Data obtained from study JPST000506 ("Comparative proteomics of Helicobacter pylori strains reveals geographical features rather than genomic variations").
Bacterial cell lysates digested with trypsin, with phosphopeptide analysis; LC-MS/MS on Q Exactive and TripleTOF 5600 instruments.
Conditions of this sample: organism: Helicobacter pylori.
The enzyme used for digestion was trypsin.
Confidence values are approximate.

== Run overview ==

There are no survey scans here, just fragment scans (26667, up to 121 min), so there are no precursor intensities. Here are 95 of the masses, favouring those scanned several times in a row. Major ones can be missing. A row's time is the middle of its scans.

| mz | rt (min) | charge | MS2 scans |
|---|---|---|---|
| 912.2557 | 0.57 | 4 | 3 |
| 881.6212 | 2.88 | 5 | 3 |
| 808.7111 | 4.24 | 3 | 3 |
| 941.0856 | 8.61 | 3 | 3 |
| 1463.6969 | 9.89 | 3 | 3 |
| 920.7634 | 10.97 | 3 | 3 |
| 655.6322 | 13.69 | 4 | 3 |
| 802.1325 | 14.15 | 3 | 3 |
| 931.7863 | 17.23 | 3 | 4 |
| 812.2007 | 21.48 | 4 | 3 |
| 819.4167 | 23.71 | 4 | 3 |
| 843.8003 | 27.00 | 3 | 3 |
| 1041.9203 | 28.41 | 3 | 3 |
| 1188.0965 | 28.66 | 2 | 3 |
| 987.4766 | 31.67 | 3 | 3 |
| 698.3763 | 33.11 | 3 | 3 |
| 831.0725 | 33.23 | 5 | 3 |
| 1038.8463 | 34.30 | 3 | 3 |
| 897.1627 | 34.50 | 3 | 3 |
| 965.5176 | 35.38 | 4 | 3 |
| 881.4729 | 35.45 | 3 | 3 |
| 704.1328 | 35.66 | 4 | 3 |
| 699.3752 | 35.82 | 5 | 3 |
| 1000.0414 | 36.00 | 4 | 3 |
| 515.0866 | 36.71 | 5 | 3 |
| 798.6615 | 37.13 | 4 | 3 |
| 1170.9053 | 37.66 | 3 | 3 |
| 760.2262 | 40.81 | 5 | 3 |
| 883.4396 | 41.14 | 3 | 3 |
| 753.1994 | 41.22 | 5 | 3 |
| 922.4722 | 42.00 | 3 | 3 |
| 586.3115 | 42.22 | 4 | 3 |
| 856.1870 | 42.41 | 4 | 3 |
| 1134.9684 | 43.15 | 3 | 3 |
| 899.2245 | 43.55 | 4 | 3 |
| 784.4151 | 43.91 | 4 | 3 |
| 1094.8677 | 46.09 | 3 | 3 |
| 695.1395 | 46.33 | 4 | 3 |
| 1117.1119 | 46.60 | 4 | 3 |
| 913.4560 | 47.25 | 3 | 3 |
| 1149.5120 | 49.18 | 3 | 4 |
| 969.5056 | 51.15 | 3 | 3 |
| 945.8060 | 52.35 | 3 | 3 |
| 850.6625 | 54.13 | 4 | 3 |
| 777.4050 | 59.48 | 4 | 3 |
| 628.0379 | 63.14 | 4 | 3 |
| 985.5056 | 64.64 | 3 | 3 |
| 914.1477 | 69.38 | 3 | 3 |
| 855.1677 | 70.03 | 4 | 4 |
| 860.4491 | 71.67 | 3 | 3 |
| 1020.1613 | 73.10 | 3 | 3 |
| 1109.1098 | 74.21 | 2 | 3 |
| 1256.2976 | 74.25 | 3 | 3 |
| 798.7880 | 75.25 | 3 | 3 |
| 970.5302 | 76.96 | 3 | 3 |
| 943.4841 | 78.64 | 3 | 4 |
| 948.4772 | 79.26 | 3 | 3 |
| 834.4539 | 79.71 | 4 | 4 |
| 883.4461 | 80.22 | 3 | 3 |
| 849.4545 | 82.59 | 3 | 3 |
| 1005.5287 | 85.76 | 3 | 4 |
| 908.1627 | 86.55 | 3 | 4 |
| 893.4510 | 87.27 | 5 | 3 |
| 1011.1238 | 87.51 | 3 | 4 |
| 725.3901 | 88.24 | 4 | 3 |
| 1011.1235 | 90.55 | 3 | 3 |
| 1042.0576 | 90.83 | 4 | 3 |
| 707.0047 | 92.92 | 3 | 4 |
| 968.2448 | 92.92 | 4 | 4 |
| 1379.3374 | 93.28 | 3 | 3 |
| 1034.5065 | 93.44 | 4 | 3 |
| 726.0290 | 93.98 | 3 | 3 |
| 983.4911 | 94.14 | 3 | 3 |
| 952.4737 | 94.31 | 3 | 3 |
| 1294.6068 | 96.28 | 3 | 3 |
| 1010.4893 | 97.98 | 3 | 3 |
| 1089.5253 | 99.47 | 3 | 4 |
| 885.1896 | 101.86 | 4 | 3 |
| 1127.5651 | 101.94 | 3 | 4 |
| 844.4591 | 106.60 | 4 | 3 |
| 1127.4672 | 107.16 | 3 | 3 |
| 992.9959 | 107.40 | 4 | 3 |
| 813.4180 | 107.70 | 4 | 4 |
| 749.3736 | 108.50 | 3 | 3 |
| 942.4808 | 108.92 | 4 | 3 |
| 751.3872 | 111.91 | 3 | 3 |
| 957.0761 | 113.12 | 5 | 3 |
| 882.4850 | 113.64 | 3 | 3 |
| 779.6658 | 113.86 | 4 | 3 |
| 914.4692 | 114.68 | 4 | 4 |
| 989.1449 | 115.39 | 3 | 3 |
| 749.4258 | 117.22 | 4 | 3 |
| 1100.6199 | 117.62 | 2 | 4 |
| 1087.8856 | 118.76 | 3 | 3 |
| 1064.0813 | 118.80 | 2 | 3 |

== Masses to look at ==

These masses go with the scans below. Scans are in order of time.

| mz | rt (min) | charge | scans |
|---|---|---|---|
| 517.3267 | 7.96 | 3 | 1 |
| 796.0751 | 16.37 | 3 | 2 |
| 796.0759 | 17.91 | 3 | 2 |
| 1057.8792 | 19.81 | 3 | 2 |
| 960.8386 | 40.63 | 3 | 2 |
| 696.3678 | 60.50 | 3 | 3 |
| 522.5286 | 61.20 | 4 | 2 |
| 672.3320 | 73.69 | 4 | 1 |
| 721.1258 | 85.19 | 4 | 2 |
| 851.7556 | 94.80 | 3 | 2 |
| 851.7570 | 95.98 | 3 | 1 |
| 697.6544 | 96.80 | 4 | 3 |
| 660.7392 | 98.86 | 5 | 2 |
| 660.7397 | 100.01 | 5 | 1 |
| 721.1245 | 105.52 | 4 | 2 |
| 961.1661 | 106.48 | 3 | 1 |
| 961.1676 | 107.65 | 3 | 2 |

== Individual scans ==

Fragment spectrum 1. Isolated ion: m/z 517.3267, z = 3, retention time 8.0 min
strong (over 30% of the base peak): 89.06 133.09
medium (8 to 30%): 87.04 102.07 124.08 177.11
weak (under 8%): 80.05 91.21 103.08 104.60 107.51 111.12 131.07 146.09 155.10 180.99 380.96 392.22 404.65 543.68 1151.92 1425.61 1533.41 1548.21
Matched peaks: no ion series assigned
Best candidate: unknown

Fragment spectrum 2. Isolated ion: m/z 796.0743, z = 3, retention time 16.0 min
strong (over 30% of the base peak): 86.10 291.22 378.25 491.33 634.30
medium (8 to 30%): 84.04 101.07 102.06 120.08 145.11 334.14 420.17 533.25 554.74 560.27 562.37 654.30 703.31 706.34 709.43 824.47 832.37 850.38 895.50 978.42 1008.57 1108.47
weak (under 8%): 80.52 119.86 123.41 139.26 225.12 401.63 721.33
Matched peaks:
| m/z | ion |
|---|---|
| 86.10 | immonium L/I |
| 378.25 | y2 |
| 491.33 | y3 |
| 634.30 | b4 |
| 291.22 | y1 |
| 709.43 | y5 |
| 120.08 | immonium F |
| 533.25 | b3 |
| 102.06 | immonium E |
| 895.50 | y7 |
| 562.37 | y4 |
| 978.42 | b7 |
| 850.38 | b6 |
| 420.17 | b2 |
| 1008.57 | y8 |
| 84.04 | immonium E-H2O |
| 824.47 | y6 |
| 101.07 | immonium Q |
| 832.37 | b6-H2O |
| 334.14 | ADF internal |
| 721.33 | b5 |
Best candidate: [iTRAQ4plex]-C[Carbamidomethyl]DITSEQELSALADFAISK[iTRAQ4plex], 99%

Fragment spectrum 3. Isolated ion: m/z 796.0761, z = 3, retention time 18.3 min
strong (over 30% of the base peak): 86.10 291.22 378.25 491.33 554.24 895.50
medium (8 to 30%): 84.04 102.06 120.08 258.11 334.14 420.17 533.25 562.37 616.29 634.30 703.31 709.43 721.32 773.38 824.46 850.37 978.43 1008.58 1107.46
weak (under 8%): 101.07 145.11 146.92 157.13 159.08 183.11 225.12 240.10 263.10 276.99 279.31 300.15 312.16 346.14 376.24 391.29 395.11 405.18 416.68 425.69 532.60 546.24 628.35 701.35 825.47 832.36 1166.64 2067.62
The same precursor as scan 2, but 2 min later. The peaks in common include that scan's y1, y2, y3, y4, y5, y6, y7 and y8.
Matched peaks:
| m/z | ion |
|---|---|
| 86.10 | immonium L/I |
| 378.25 | y2 |
| 291.22 | y1 |
| 895.50 | y7 |
| 491.33 | y3 |
| 850.37 | b6 |
| 533.25 | b3 |
| 562.37 | y4 |
| 1107.46 | b8 |
| 258.11 | EQ internal |
| 102.06 | immonium E |
| 634.30 | b4 |
| 709.43 | y5 |
| 824.46 | y6 |
| 420.17 | b2 |
| 978.43 | b7 |
| 120.08 | immonium F |
| 84.04 | immonium E-H2O |
| 334.14 | ADF internal |
| 721.32 | b5 |
| 703.31 | b5-H2O |
| 616.29 | b4-H2O |
| 1008.58 | y8 |
| 240.10 | EQ-H2O internal |
| 832.36 | b6-H2O |
| 1166.64 | y10 |
| 159.08 | SA internal |
| 405.18 | ADFA internal |
| 101.07 | immonium Q |
| 263.10 | DF internal |
| 300.15 | LAD internal |
Best candidate: [iTRAQ4plex]-C[Carbamidomethyl]DITSEQELSALADFAISK[iTRAQ4plex], 99%

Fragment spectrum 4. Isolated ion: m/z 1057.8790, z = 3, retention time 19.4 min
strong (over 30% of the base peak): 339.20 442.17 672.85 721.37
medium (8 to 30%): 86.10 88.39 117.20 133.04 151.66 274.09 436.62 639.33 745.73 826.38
Matched peaks:
| m/z | ion |
|---|---|
| 721.37 | y12²⁺ |
| 672.85 | y11²⁺ |
| 442.17 | b4 |
| 339.20 | LQP internal |
| 274.09 | b2 |
| 86.10 | immonium L/I |
| 133.04 | immonium C(cam) |
Best candidate: [Acetyl]-AC[Carbamidomethyl]PALGLEALQPLQPEPPPEPAFSEAQK[iTRAQ4plex], 60%

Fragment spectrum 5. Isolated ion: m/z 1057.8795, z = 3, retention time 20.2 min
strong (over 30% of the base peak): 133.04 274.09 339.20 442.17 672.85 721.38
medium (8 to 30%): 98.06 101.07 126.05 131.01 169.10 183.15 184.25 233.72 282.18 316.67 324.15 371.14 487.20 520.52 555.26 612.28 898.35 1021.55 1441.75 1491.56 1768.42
Matched peaks:
| m/z | ion |
|---|---|
| 721.38 | y12²⁺ |
| 442.17 | b4 |
| 339.20 | LQP internal |
| 672.85 | y11²⁺ |
| 274.09 | b2 |
| 133.04 | immonium C(cam) |
| 101.07 | immonium Q |
| 371.14 | b3 |
| 169.10 | PA internal |
| 282.18 | PAL internal |
| 1021.55 | y8 |
| 612.28 | b6 |
| 1441.75 | y12 |
| 324.15 | PEP internal |
| 555.26 | b5 |
Best candidate: [Acetyl]-AC[Carbamidomethyl]PALGLEALQPLQPEPPPEPAFSEAQK[iTRAQ4plex], 90%

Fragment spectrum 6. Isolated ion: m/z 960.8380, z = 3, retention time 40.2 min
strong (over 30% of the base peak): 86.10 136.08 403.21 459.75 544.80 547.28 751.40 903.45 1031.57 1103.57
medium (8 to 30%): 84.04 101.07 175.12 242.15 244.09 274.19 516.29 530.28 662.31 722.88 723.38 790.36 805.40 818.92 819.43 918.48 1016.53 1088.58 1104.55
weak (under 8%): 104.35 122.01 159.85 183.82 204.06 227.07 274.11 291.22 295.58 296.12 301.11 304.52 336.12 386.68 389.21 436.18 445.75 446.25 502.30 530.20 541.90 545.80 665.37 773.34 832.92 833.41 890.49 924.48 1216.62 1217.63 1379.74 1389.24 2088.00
Matched peaks:
| m/z | ion |
|---|---|
| 86.10 | immonium L/I |
| 459.75 | b6²⁺ |
| 403.21 | b5²⁺ |
| 544.80 | b8²⁺ |
| 903.45 | y8 |
| 136.08 | immonium Y |
| 751.40 | b12²⁺ |
| 1103.57 | y10 |
| 547.28 | y5 |
| 1031.57 | b7 |
| 274.19 | y2 |
| 790.36 | y7 |
| 530.28 | b3 |
| 918.48 | b6 |
| 662.31 | y6 |
| 244.09 | QD internal |
| 805.40 | b5 |
| 1088.58 | b8 |
| 175.12 | y1 |
| 84.04 | immonium E-H2O |
| 101.07 | immonium Q |
| 723.38 | b11²⁺ isotope |
| 722.88 | b11²⁺ |
| 1016.53 | y9 |
| 242.15 | QL internal |
| 516.29 | b7²⁺ |
| 924.48 | b15-NH3²⁺ |
| 832.92 | b13²⁺ |
| 301.11 | QDG internal |
| 890.49 | a6 |
| 773.34 | y7-NH3 |
| 502.30 | FQLI internal |
| 665.37 | b10²⁺ |
| 386.68 | y7-H2O²⁺ |
| 336.12 | DGY internal |
Best candidate: [iTRAQ4plex]-RNDFQLIGIQDGYLSLLQDSGEVR, 99%

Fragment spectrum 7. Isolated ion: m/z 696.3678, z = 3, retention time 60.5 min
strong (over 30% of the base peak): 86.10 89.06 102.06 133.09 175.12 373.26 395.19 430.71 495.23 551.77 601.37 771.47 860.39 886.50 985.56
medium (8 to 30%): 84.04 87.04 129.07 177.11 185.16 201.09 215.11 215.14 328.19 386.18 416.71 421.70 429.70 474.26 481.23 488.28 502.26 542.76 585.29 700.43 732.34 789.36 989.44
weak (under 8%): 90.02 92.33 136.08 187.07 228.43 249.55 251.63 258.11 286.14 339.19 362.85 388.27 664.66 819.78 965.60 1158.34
Matched peaks:
| m/z | ion |
|---|---|
| 395.19 | b6²⁺ |
| 886.50 | y8 |
| 86.10 | immonium L/I |
| 495.23 | b8²⁺ |
| 771.47 | y7 |
| 601.37 | y5 |
| 985.56 | y9 |
| 430.71 | b7²⁺ |
| 373.26 | y3 |
| 175.12 | y1 |
| 102.06 | immonium E |
| 860.39 | b7 |
| 551.77 | b9²⁺ |
| 386.18 | b6-H2O²⁺ |
| 989.44 | b8 |
| 789.36 | b6 |
| 700.43 | y6 |
| 502.26 | b3 |
| 585.29 | b4-H2O |
| 84.04 | immonium E-H2O |
| 488.28 | y4 |
| 474.26 | a3 |
| 201.09 | AE internal |
| 328.19 | LVD internal |
| 421.70 | b7-H2O²⁺ |
| 732.34 | b5 |
| 542.76 | b9-H2O²⁺ |
| 215.11 | VD internal |
| 129.07 | GA internal |
| 339.19 | b2 |
| 286.14 | VDA internal |
| 187.07 | EG internal |
| 136.08 | immonium Y |
| 258.11 | EGA internal |
| 251.63 | b3²⁺ |
Best candidate: [iTRAQ4plex]-GHYTEGAELVDAVLDVVR, 99%

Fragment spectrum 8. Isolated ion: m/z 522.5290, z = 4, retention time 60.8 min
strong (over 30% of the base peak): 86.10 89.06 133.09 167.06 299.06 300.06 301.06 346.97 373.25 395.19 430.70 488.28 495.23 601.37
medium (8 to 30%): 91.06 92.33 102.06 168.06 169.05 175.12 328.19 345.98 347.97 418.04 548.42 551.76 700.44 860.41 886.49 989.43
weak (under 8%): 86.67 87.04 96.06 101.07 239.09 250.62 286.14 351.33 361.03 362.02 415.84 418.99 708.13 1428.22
Same neutral mass as scan 7, in a different charge state and at about the same time. Recurring here: that scan's b8²⁺, b9²⁺, y1, y3, y4, y5, y6 and y8.
Matched peaks:
| m/z | ion |
|---|---|
| 86.10 | immonium L/I |
| 495.23 | b8²⁺ |
| 601.37 | y5 |
| 395.19 | b6²⁺ |
| 373.25 | y3 |
| 488.28 | y4 |
| 430.70 | b7²⁺ |
| 551.76 | b9²⁺ |
| 989.43 | b8 |
| 328.19 | LVD internal |
| 175.12 | y1 |
| 886.49 | y8 |
| 102.06 | immonium E |
| 700.44 | y6 |
| 860.41 | b7 |
| 286.14 | VDA internal |
Best candidate: [iTRAQ4plex]-GHYTEGAELVDAVLDVVR, 99%

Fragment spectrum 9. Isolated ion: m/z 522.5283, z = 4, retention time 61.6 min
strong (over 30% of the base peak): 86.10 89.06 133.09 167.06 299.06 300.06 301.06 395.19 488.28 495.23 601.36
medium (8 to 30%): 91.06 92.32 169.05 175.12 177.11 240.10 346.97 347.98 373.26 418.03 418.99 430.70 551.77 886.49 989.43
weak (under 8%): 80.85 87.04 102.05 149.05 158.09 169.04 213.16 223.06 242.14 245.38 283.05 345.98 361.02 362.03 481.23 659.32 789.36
The same neutral mass as scan 7, at another charge. Shared peaks include that scan's b8, b8²⁺, b9²⁺, y1, y3, y4, y5 and y8.
Matched peaks:
| m/z | ion |
|---|---|
| 495.23 | b8²⁺ |
| 86.10 | immonium L/I |
| 601.36 | y5 |
| 488.28 | y4 |
| 395.19 | b6²⁺ |
| 989.43 | b8 |
| 551.77 | b9²⁺ |
| 373.26 | y3 |
| 430.70 | b7²⁺ |
| 175.12 | y1 |
| 886.49 | y8 |
| 789.36 | b6 |
| 158.09 | y1-NH3 |
| 102.05 | immonium E |
Best candidate: [iTRAQ4plex]-GHYTEGAELVDAVLDVVR, 99%

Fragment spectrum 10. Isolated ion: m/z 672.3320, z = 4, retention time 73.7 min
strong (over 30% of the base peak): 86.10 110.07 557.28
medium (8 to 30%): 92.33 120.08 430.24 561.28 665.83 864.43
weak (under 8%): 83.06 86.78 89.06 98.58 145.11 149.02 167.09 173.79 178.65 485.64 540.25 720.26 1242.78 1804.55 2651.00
Matched peaks:
| m/z | ion |
|---|---|
| 110.07 | immonium H |
| 557.28 | y5 |
| 86.10 | immonium L/I |
| 120.08 | immonium F |
| 430.24 | b3 |
| 864.43 | y8 |
| 561.28 | b4 |
| 540.25 | y5-NH3 |
Best candidate: [iTRAQ4plex]-VADMVANFAHEIDTYGHIPNGNR isolated at M+1, 55%

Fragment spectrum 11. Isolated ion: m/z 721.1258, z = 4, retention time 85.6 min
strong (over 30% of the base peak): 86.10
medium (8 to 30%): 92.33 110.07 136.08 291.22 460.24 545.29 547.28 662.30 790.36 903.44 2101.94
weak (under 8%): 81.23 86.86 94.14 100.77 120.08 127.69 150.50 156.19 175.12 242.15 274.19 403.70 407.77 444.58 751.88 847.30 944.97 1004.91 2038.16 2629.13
Relative to scan 6, the neutral mass is about 0.98 Da heavier. The peaks in common include scan 6's y1, y2, y5, y6, y7 and y8. Moved by the same mass, divided by the ion's charge: that scan's b5²⁺ to 403.70, b6²⁺ to 460.24, b8²⁺ to 545.29, b12²⁺ to 751.88.
Matched peaks:
| m/z | ion |
|---|---|
| 86.10 | immonium L/I |
| 136.08 | immonium Y |
| 545.29 | b8²⁺ |
| 460.24 | b6²⁺ |
| 547.28 | y5 |
| 662.30 | y6 |
| 903.44 | y8 |
| 790.36 | y7 |
| 403.70 | b5²⁺ |
| 751.88 | b12²⁺ |
| 120.08 | immonium F |
| 274.19 | y2 |
| 175.12 | y1 |
| 242.15 | QL internal |
Best candidate: [iTRAQ4plex]-RN[Deamidated]DFQLIGIQDGYLSLLQDSGEVR, 75%; alternatively [iTRAQ4plex]-RNDFQ[Deamidated]LIGIQDGYLSLLQDSGEVR, 10%
Positional isomers that this scan does not fully resolve.

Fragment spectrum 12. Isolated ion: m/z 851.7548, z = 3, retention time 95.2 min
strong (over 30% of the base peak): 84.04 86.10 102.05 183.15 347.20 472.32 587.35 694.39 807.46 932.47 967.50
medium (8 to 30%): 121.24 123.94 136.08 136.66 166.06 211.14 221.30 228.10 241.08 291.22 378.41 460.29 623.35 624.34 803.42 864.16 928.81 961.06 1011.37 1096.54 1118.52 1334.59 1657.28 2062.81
Matched peaks:
| m/z | ion |
|---|---|
| 86.10 | immonium L/I |
| 587.35 | b4 |
| 183.15 | PL-CO internal |
| 694.39 | y6 |
| 932.47 | b7 |
| 347.20 | y3 |
| 967.50 | y8 |
| 102.05 | immonium E |
| 84.04 | immonium E-H2O |
| 807.46 | y7 |
| 472.32 | b3 |
| 623.35 | y5 |
| 803.42 | b6 |
| 460.29 | y4 |
| 1096.54 | y9 |
| 211.14 | PL internal |
| 1118.52 | b9 |
| 136.08 | immonium Y |
Best candidate: [iTRAQ4plex]-LTLDSEEEGPLEEC[Carbamidomethyl]LAYLTAR, 99%

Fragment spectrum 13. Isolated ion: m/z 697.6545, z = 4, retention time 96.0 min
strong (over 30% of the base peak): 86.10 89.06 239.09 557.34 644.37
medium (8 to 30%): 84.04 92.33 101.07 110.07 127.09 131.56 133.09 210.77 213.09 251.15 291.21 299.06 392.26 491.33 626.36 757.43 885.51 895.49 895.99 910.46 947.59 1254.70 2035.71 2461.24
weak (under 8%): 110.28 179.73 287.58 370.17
Matched peaks:
| m/z | ion |
|---|---|
| 86.10 | immonium L/I |
| 644.37 | b5 |
| 557.34 | b4 |
| 626.36 | b5-H2O |
| 101.07 | immonium Q |
| 213.09 | PD internal |
| 84.04 | immonium E-H2O |
| 110.07 | immonium H |
| 491.33 | y3 |
| 895.99 | y15²⁺ isotope |
| 291.21 | y1 |
| 895.49 | y15²⁺ |
| 885.51 | b7 |
| 392.26 | y2 |
Best candidate: [iTRAQ4plex]-ALLDSLQLGPDSLTVHLIHEVTK[iTRAQ4plex], 90%

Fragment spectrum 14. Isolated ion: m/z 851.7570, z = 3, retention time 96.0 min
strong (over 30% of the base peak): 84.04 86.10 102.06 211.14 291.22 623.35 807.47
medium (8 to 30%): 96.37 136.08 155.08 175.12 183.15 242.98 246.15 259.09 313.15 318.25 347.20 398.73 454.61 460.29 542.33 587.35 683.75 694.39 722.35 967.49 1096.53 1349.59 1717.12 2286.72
The same precursor as scan 12. Shared peaks include scan 12's b4, y3, y4, y5, y6, y7, y8 and y9.
Matched peaks:
| m/z | ion |
|---|---|
| 86.10 | immonium L/I |
| 623.35 | y5 |
| 84.04 | immonium E-H2O |
| 807.47 | y7 |
| 102.06 | immonium E |
| 211.14 | PL internal |
| 967.49 | y8 |
| 183.15 | PL-CO internal |
| 587.35 | b4 |
| 460.29 | y4 |
| 694.39 | y6 |
| 347.20 | y3 |
| 136.08 | immonium Y |
| 175.12 | y1 |
| 246.15 | y2 |
| 1096.53 | y9 |
| 155.08 | GP internal |
| 259.09 | EE internal |
Best candidate: [iTRAQ4plex]-LTLDSEEEGPLEEC[Carbamidomethyl]LAYLTAR, 99%

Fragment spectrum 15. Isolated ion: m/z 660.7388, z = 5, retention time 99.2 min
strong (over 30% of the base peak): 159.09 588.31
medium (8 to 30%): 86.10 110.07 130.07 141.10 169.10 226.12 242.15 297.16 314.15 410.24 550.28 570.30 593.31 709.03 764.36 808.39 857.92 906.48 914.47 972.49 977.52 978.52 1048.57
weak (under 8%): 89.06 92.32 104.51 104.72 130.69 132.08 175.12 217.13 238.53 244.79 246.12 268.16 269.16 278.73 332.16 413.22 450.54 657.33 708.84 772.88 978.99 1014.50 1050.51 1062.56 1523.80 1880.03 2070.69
Matched peaks:
| m/z | ion |
|---|---|
| 159.09 | immonium W |
| 588.31 | b4 |
| 86.10 | immonium L/I |
| 857.92 | y16²⁺ |
| 297.16 | QAP internal |
| 141.10 | AP-CO internal |
| 226.12 | PAG internal |
| 808.39 | y15²⁺ |
| 550.28 | y4 |
| 410.24 | PAGAL internal |
| 764.36 | y14-NH3²⁺ |
| 906.48 | y8 |
| 914.47 | y17²⁺ |
| 1048.57 | y10 |
| 978.52 | y19²⁺ |
| 570.30 | b4-H2O |
| 110.07 | immonium H |
| 972.49 | b8-H2O |
| 169.10 | AP internal |
| 242.15 | GAL internal |
| 977.52 | y9 |
| 593.31 | y11²⁺ |
| 175.12 | y1 |
| 413.22 | y3 |
| 657.33 | precursor-NH3⁵⁺ |
| 772.88 | y14²⁺ |
| 708.84 | y13²⁺ |
| 1062.56 | y21²⁺ |
Best candidate: [iTRAQ4plex]-DLSQAPFSWPAGALVAQAC[Carbamidomethyl]HAATAALHTHR, 99%

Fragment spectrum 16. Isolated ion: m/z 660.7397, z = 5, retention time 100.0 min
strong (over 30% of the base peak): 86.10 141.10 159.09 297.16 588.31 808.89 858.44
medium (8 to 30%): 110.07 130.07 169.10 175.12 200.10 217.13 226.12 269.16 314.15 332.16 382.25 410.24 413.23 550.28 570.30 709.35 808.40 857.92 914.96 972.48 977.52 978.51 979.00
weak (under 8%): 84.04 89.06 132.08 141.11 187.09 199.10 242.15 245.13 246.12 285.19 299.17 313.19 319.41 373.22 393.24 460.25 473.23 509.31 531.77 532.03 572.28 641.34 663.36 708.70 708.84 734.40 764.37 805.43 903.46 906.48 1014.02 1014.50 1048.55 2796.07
The same precursor as scan 15. The peaks in common include that scan's y4, y8, y9, y10, y13²⁺, y15²⁺, y16²⁺ and y19²⁺.
Matched peaks:
| m/z | ion |
|---|---|
| 159.09 | immonium W |
| 808.89 | y15²⁺ isotope |
| 86.10 | immonium L/I |
| 588.31 | b4 |
| 297.16 | QAP internal |
| 141.10 | AP-CO internal |
| 808.40 | y15²⁺ |
| 978.51 | y19²⁺ |
| 226.12 | PAG internal |
| 410.24 | PAGAL internal |
| 314.15 | PFS-H2O internal |
| 550.28 | y4 |
| 110.07 | immonium H |
| 857.92 | y16²⁺ |
| 169.10 | AP internal |
| 570.30 | b4-H2O |
| 217.13 | PF-CO internal |
| 972.48 | b8-H2O |
| 977.52 | y9 |
| 175.12 | y1 |
| 200.10 | QA internal |
| 332.16 | PFS internal |
| 413.23 | y3 |
| 708.84 | y13²⁺ |
| 245.13 | PF internal |
| 906.48 | y8 |
| 663.36 | y5 |
| 1048.55 | y10 |
| 242.15 | GAL internal |
| 84.04 | immonium Q-NH3 |
| 1014.02 | y20²⁺ |
| 708.70 | y21³⁺ |
| 509.31 | PAGALV internal |
| 805.43 | y7 |
| 572.28 | y16³⁺ |
| 313.19 | AGAL internal |
| 734.40 | y6 |
| 373.22 | b2 |
| 903.46 | b7 |
| 764.37 | y14-NH3²⁺ |
| 299.17 | VAQ internal |
| 641.34 | b5-H2O |
| 460.25 | b3 |
Best candidate: [iTRAQ4plex]-DLSQAPFSWPAGALVAQAC[Carbamidomethyl]HAATAALHTHR, 99%

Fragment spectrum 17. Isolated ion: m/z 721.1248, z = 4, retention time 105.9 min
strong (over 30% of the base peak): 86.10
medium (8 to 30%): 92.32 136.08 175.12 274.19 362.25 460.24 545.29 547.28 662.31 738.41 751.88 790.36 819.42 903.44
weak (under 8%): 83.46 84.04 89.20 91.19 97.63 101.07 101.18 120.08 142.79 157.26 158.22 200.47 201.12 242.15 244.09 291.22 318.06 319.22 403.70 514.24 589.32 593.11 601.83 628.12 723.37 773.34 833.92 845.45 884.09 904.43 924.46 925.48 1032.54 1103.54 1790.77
Relative to scan 6, this peptide measures about 0.98 Da heavier. The peaks in common include that scan's y1, y2, y5, y6, y7 and y8. Shifted by that mass, divided by the ion's charge: scan 6's b5²⁺ to 403.70, b7 to 1032.54, b8²⁺ to 545.29, b11²⁺ to 723.37, b12²⁺ to 751.88.
Matched peaks:
| m/z | ion |
|---|---|
| 86.10 | immonium L/I |
| 136.08 | immonium Y |
| 751.88 | b12²⁺ |
| 790.36 | y7 |
| 547.28 | y5 |
| 662.31 | y6 |
| 274.19 | y2 |
| 903.44 | y8 |
| 545.29 | b8²⁺ |
| 175.12 | y1 |
| 460.24 | y4 |
| 1032.54 | b7 |
| 84.04 | immonium E-H2O |
| 601.83 | b9²⁺ |
| 773.34 | y7-NH3 |
| 925.48 | y17²⁺ |
| 723.37 | b11²⁺ |
| 924.46 | b15-H2O²⁺ |
| 403.70 | b5²⁺ |
| 101.07 | immonium Q |
| 242.15 | QL internal |
| 201.12 | LS internal |
| 244.09 | QD internal |
| 514.24 | b3-NH3 |
| 120.08 | immonium F |
Best candidate: [iTRAQ4plex]-RN[Deamidated]DFQLIGIQDGYLSLLQDSGEVR, 90%

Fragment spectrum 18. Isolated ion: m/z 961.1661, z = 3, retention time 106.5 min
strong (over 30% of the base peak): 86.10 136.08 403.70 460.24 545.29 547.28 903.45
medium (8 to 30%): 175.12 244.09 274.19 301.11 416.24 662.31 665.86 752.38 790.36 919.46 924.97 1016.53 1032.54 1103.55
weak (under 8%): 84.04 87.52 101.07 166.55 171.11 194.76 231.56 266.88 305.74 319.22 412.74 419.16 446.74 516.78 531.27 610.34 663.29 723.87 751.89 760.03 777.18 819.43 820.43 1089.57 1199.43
The same neutral mass as scan 17, in a different charge state. Shared peaks include scan 17's b12²⁺, y1, y2, y4, y5, y6, y7 and y8.
Matched peaks:
| m/z | ion |
|---|---|
| 86.10 | immonium L/I |
| 403.70 | b5²⁺ |
| 460.24 | y4 |
| 136.08 | immonium Y |
| 903.45 | y8 |
| 545.29 | b8²⁺ |
| 547.28 | y5 |
| 1103.55 | y10 |
| 919.46 | b6 |
| 662.31 | y6 |
| 790.36 | y7 |
| 274.19 | y2 |
| 301.11 | QDG internal |
| 1032.54 | b7 |
| 244.09 | QD internal |
| 1016.53 | y9 |
| 175.12 | y1 |
| 924.97 | b15-NH3²⁺ |
| 416.24 | b2 |
| 665.86 | b10²⁺ |
| 84.04 | immonium E-H2O |
| 101.07 | immonium Q |
| 1089.57 | b8 |
| 516.78 | b7²⁺ |
| 751.89 | b12²⁺ |
| 531.27 | b3 |
| 171.11 | IG internal |
Best candidate: [iTRAQ4plex]-RN[Deamidated]DFQLIGIQDGYLSLLQDSGEVR, 98%

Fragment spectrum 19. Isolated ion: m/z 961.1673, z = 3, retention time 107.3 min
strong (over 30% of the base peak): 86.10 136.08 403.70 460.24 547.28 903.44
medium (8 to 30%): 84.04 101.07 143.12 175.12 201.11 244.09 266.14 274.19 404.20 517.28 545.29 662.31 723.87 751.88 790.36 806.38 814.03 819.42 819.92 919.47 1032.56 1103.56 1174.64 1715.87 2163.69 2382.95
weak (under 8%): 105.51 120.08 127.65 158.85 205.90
The same precursor as scan 18. The peaks in common include that scan's b12²⁺, y1, y2, y5, y6, y7, y8 and y10.
Matched peaks:
| m/z | ion |
|---|---|
| 86.10 | immonium L/I |
| 460.24 | b6²⁺ |
| 403.70 | b5²⁺ |
| 136.08 | immonium Y |
| 547.28 | y5 |
| 903.44 | y8 |
| 175.12 | y1 |
| 919.47 | b6 |
| 545.29 | b8²⁺ |
| 790.36 | y7 |
| 274.19 | y2 |
| 751.88 | b12²⁺ |
| 1032.56 | b7 |
| 1103.56 | y10 |
| 662.31 | y6 |
| 244.09 | QD internal |
| 806.38 | b5 |
| 101.07 | immonium Q |
| 84.04 | immonium E-H2O |
| 266.14 | b3²⁺ |
| 120.08 | immonium F |
Best candidate: [iTRAQ4plex]-RN[Deamidated]DFQLIGIQDGYLSLLQDSGEVR, 90%; alternatively [iTRAQ4plex]-RNDFQ[Deamidated]LIGIQDGYLSLLQDSGEVR, 5%
Positional isomers that this scan does not fully resolve.

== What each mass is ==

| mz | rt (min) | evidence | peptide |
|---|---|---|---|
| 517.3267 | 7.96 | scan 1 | unlabelled |
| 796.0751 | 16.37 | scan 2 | [iTRAQ4plex]-C[Carbamidomethyl]DITSEQELSALADFAISK[iTRAQ4plex] |
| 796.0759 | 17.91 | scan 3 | [iTRAQ4plex]-C[Carbamidomethyl]DITSEQELSALADFAISK[iTRAQ4plex] |
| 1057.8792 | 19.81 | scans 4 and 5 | [Acetyl]-AC[Carbamidomethyl]PALGLEALQPLQPEPPPEPAFSEAQK[iTRAQ4plex] |
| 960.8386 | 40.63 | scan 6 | [iTRAQ4plex]-RNDFQLIGIQDGYLSLLQDSGEVR |
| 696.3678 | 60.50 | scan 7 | [iTRAQ4plex]-GHYTEGAELVDAVLDVVR |
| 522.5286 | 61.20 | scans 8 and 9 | [iTRAQ4plex]-GHYTEGAELVDAVLDVVR |
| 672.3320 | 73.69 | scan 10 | [iTRAQ4plex]-VADMVANFAHEIDTYGHIPNGNR isolated at M+1 (uncertain) |
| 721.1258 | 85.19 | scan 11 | [iTRAQ4plex]-RN[Deamidated]DFQLIGIQDGYLSLLQDSGEVR (site uncertain) |
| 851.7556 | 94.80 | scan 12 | [iTRAQ4plex]-LTLDSEEEGPLEEC[Carbamidomethyl]LAYLTAR |
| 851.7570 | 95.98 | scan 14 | [iTRAQ4plex]-LTLDSEEEGPLEEC[Carbamidomethyl]LAYLTAR |
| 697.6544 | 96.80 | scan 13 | [iTRAQ4plex]-ALLDSLQLGPDSLTVHLIHEVTK[iTRAQ4plex] |
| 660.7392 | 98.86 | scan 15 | [iTRAQ4plex]-DLSQAPFSWPAGALVAQAC[Carbamidomethyl]HAATAALHTHR |
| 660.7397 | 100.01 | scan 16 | [iTRAQ4plex]-DLSQAPFSWPAGALVAQAC[Carbamidomethyl]HAATAALHTHR |
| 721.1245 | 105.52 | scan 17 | [iTRAQ4plex]-RN[Deamidated]DFQLIGIQDGYLSLLQDSGEVR |
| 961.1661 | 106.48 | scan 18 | [iTRAQ4plex]-RN[Deamidated]DFQLIGIQDGYLSLLQDSGEVR |
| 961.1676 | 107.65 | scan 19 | [iTRAQ4plex]-RN[Deamidated]DFQLIGIQDGYLSLLQDSGEVR (site uncertain) |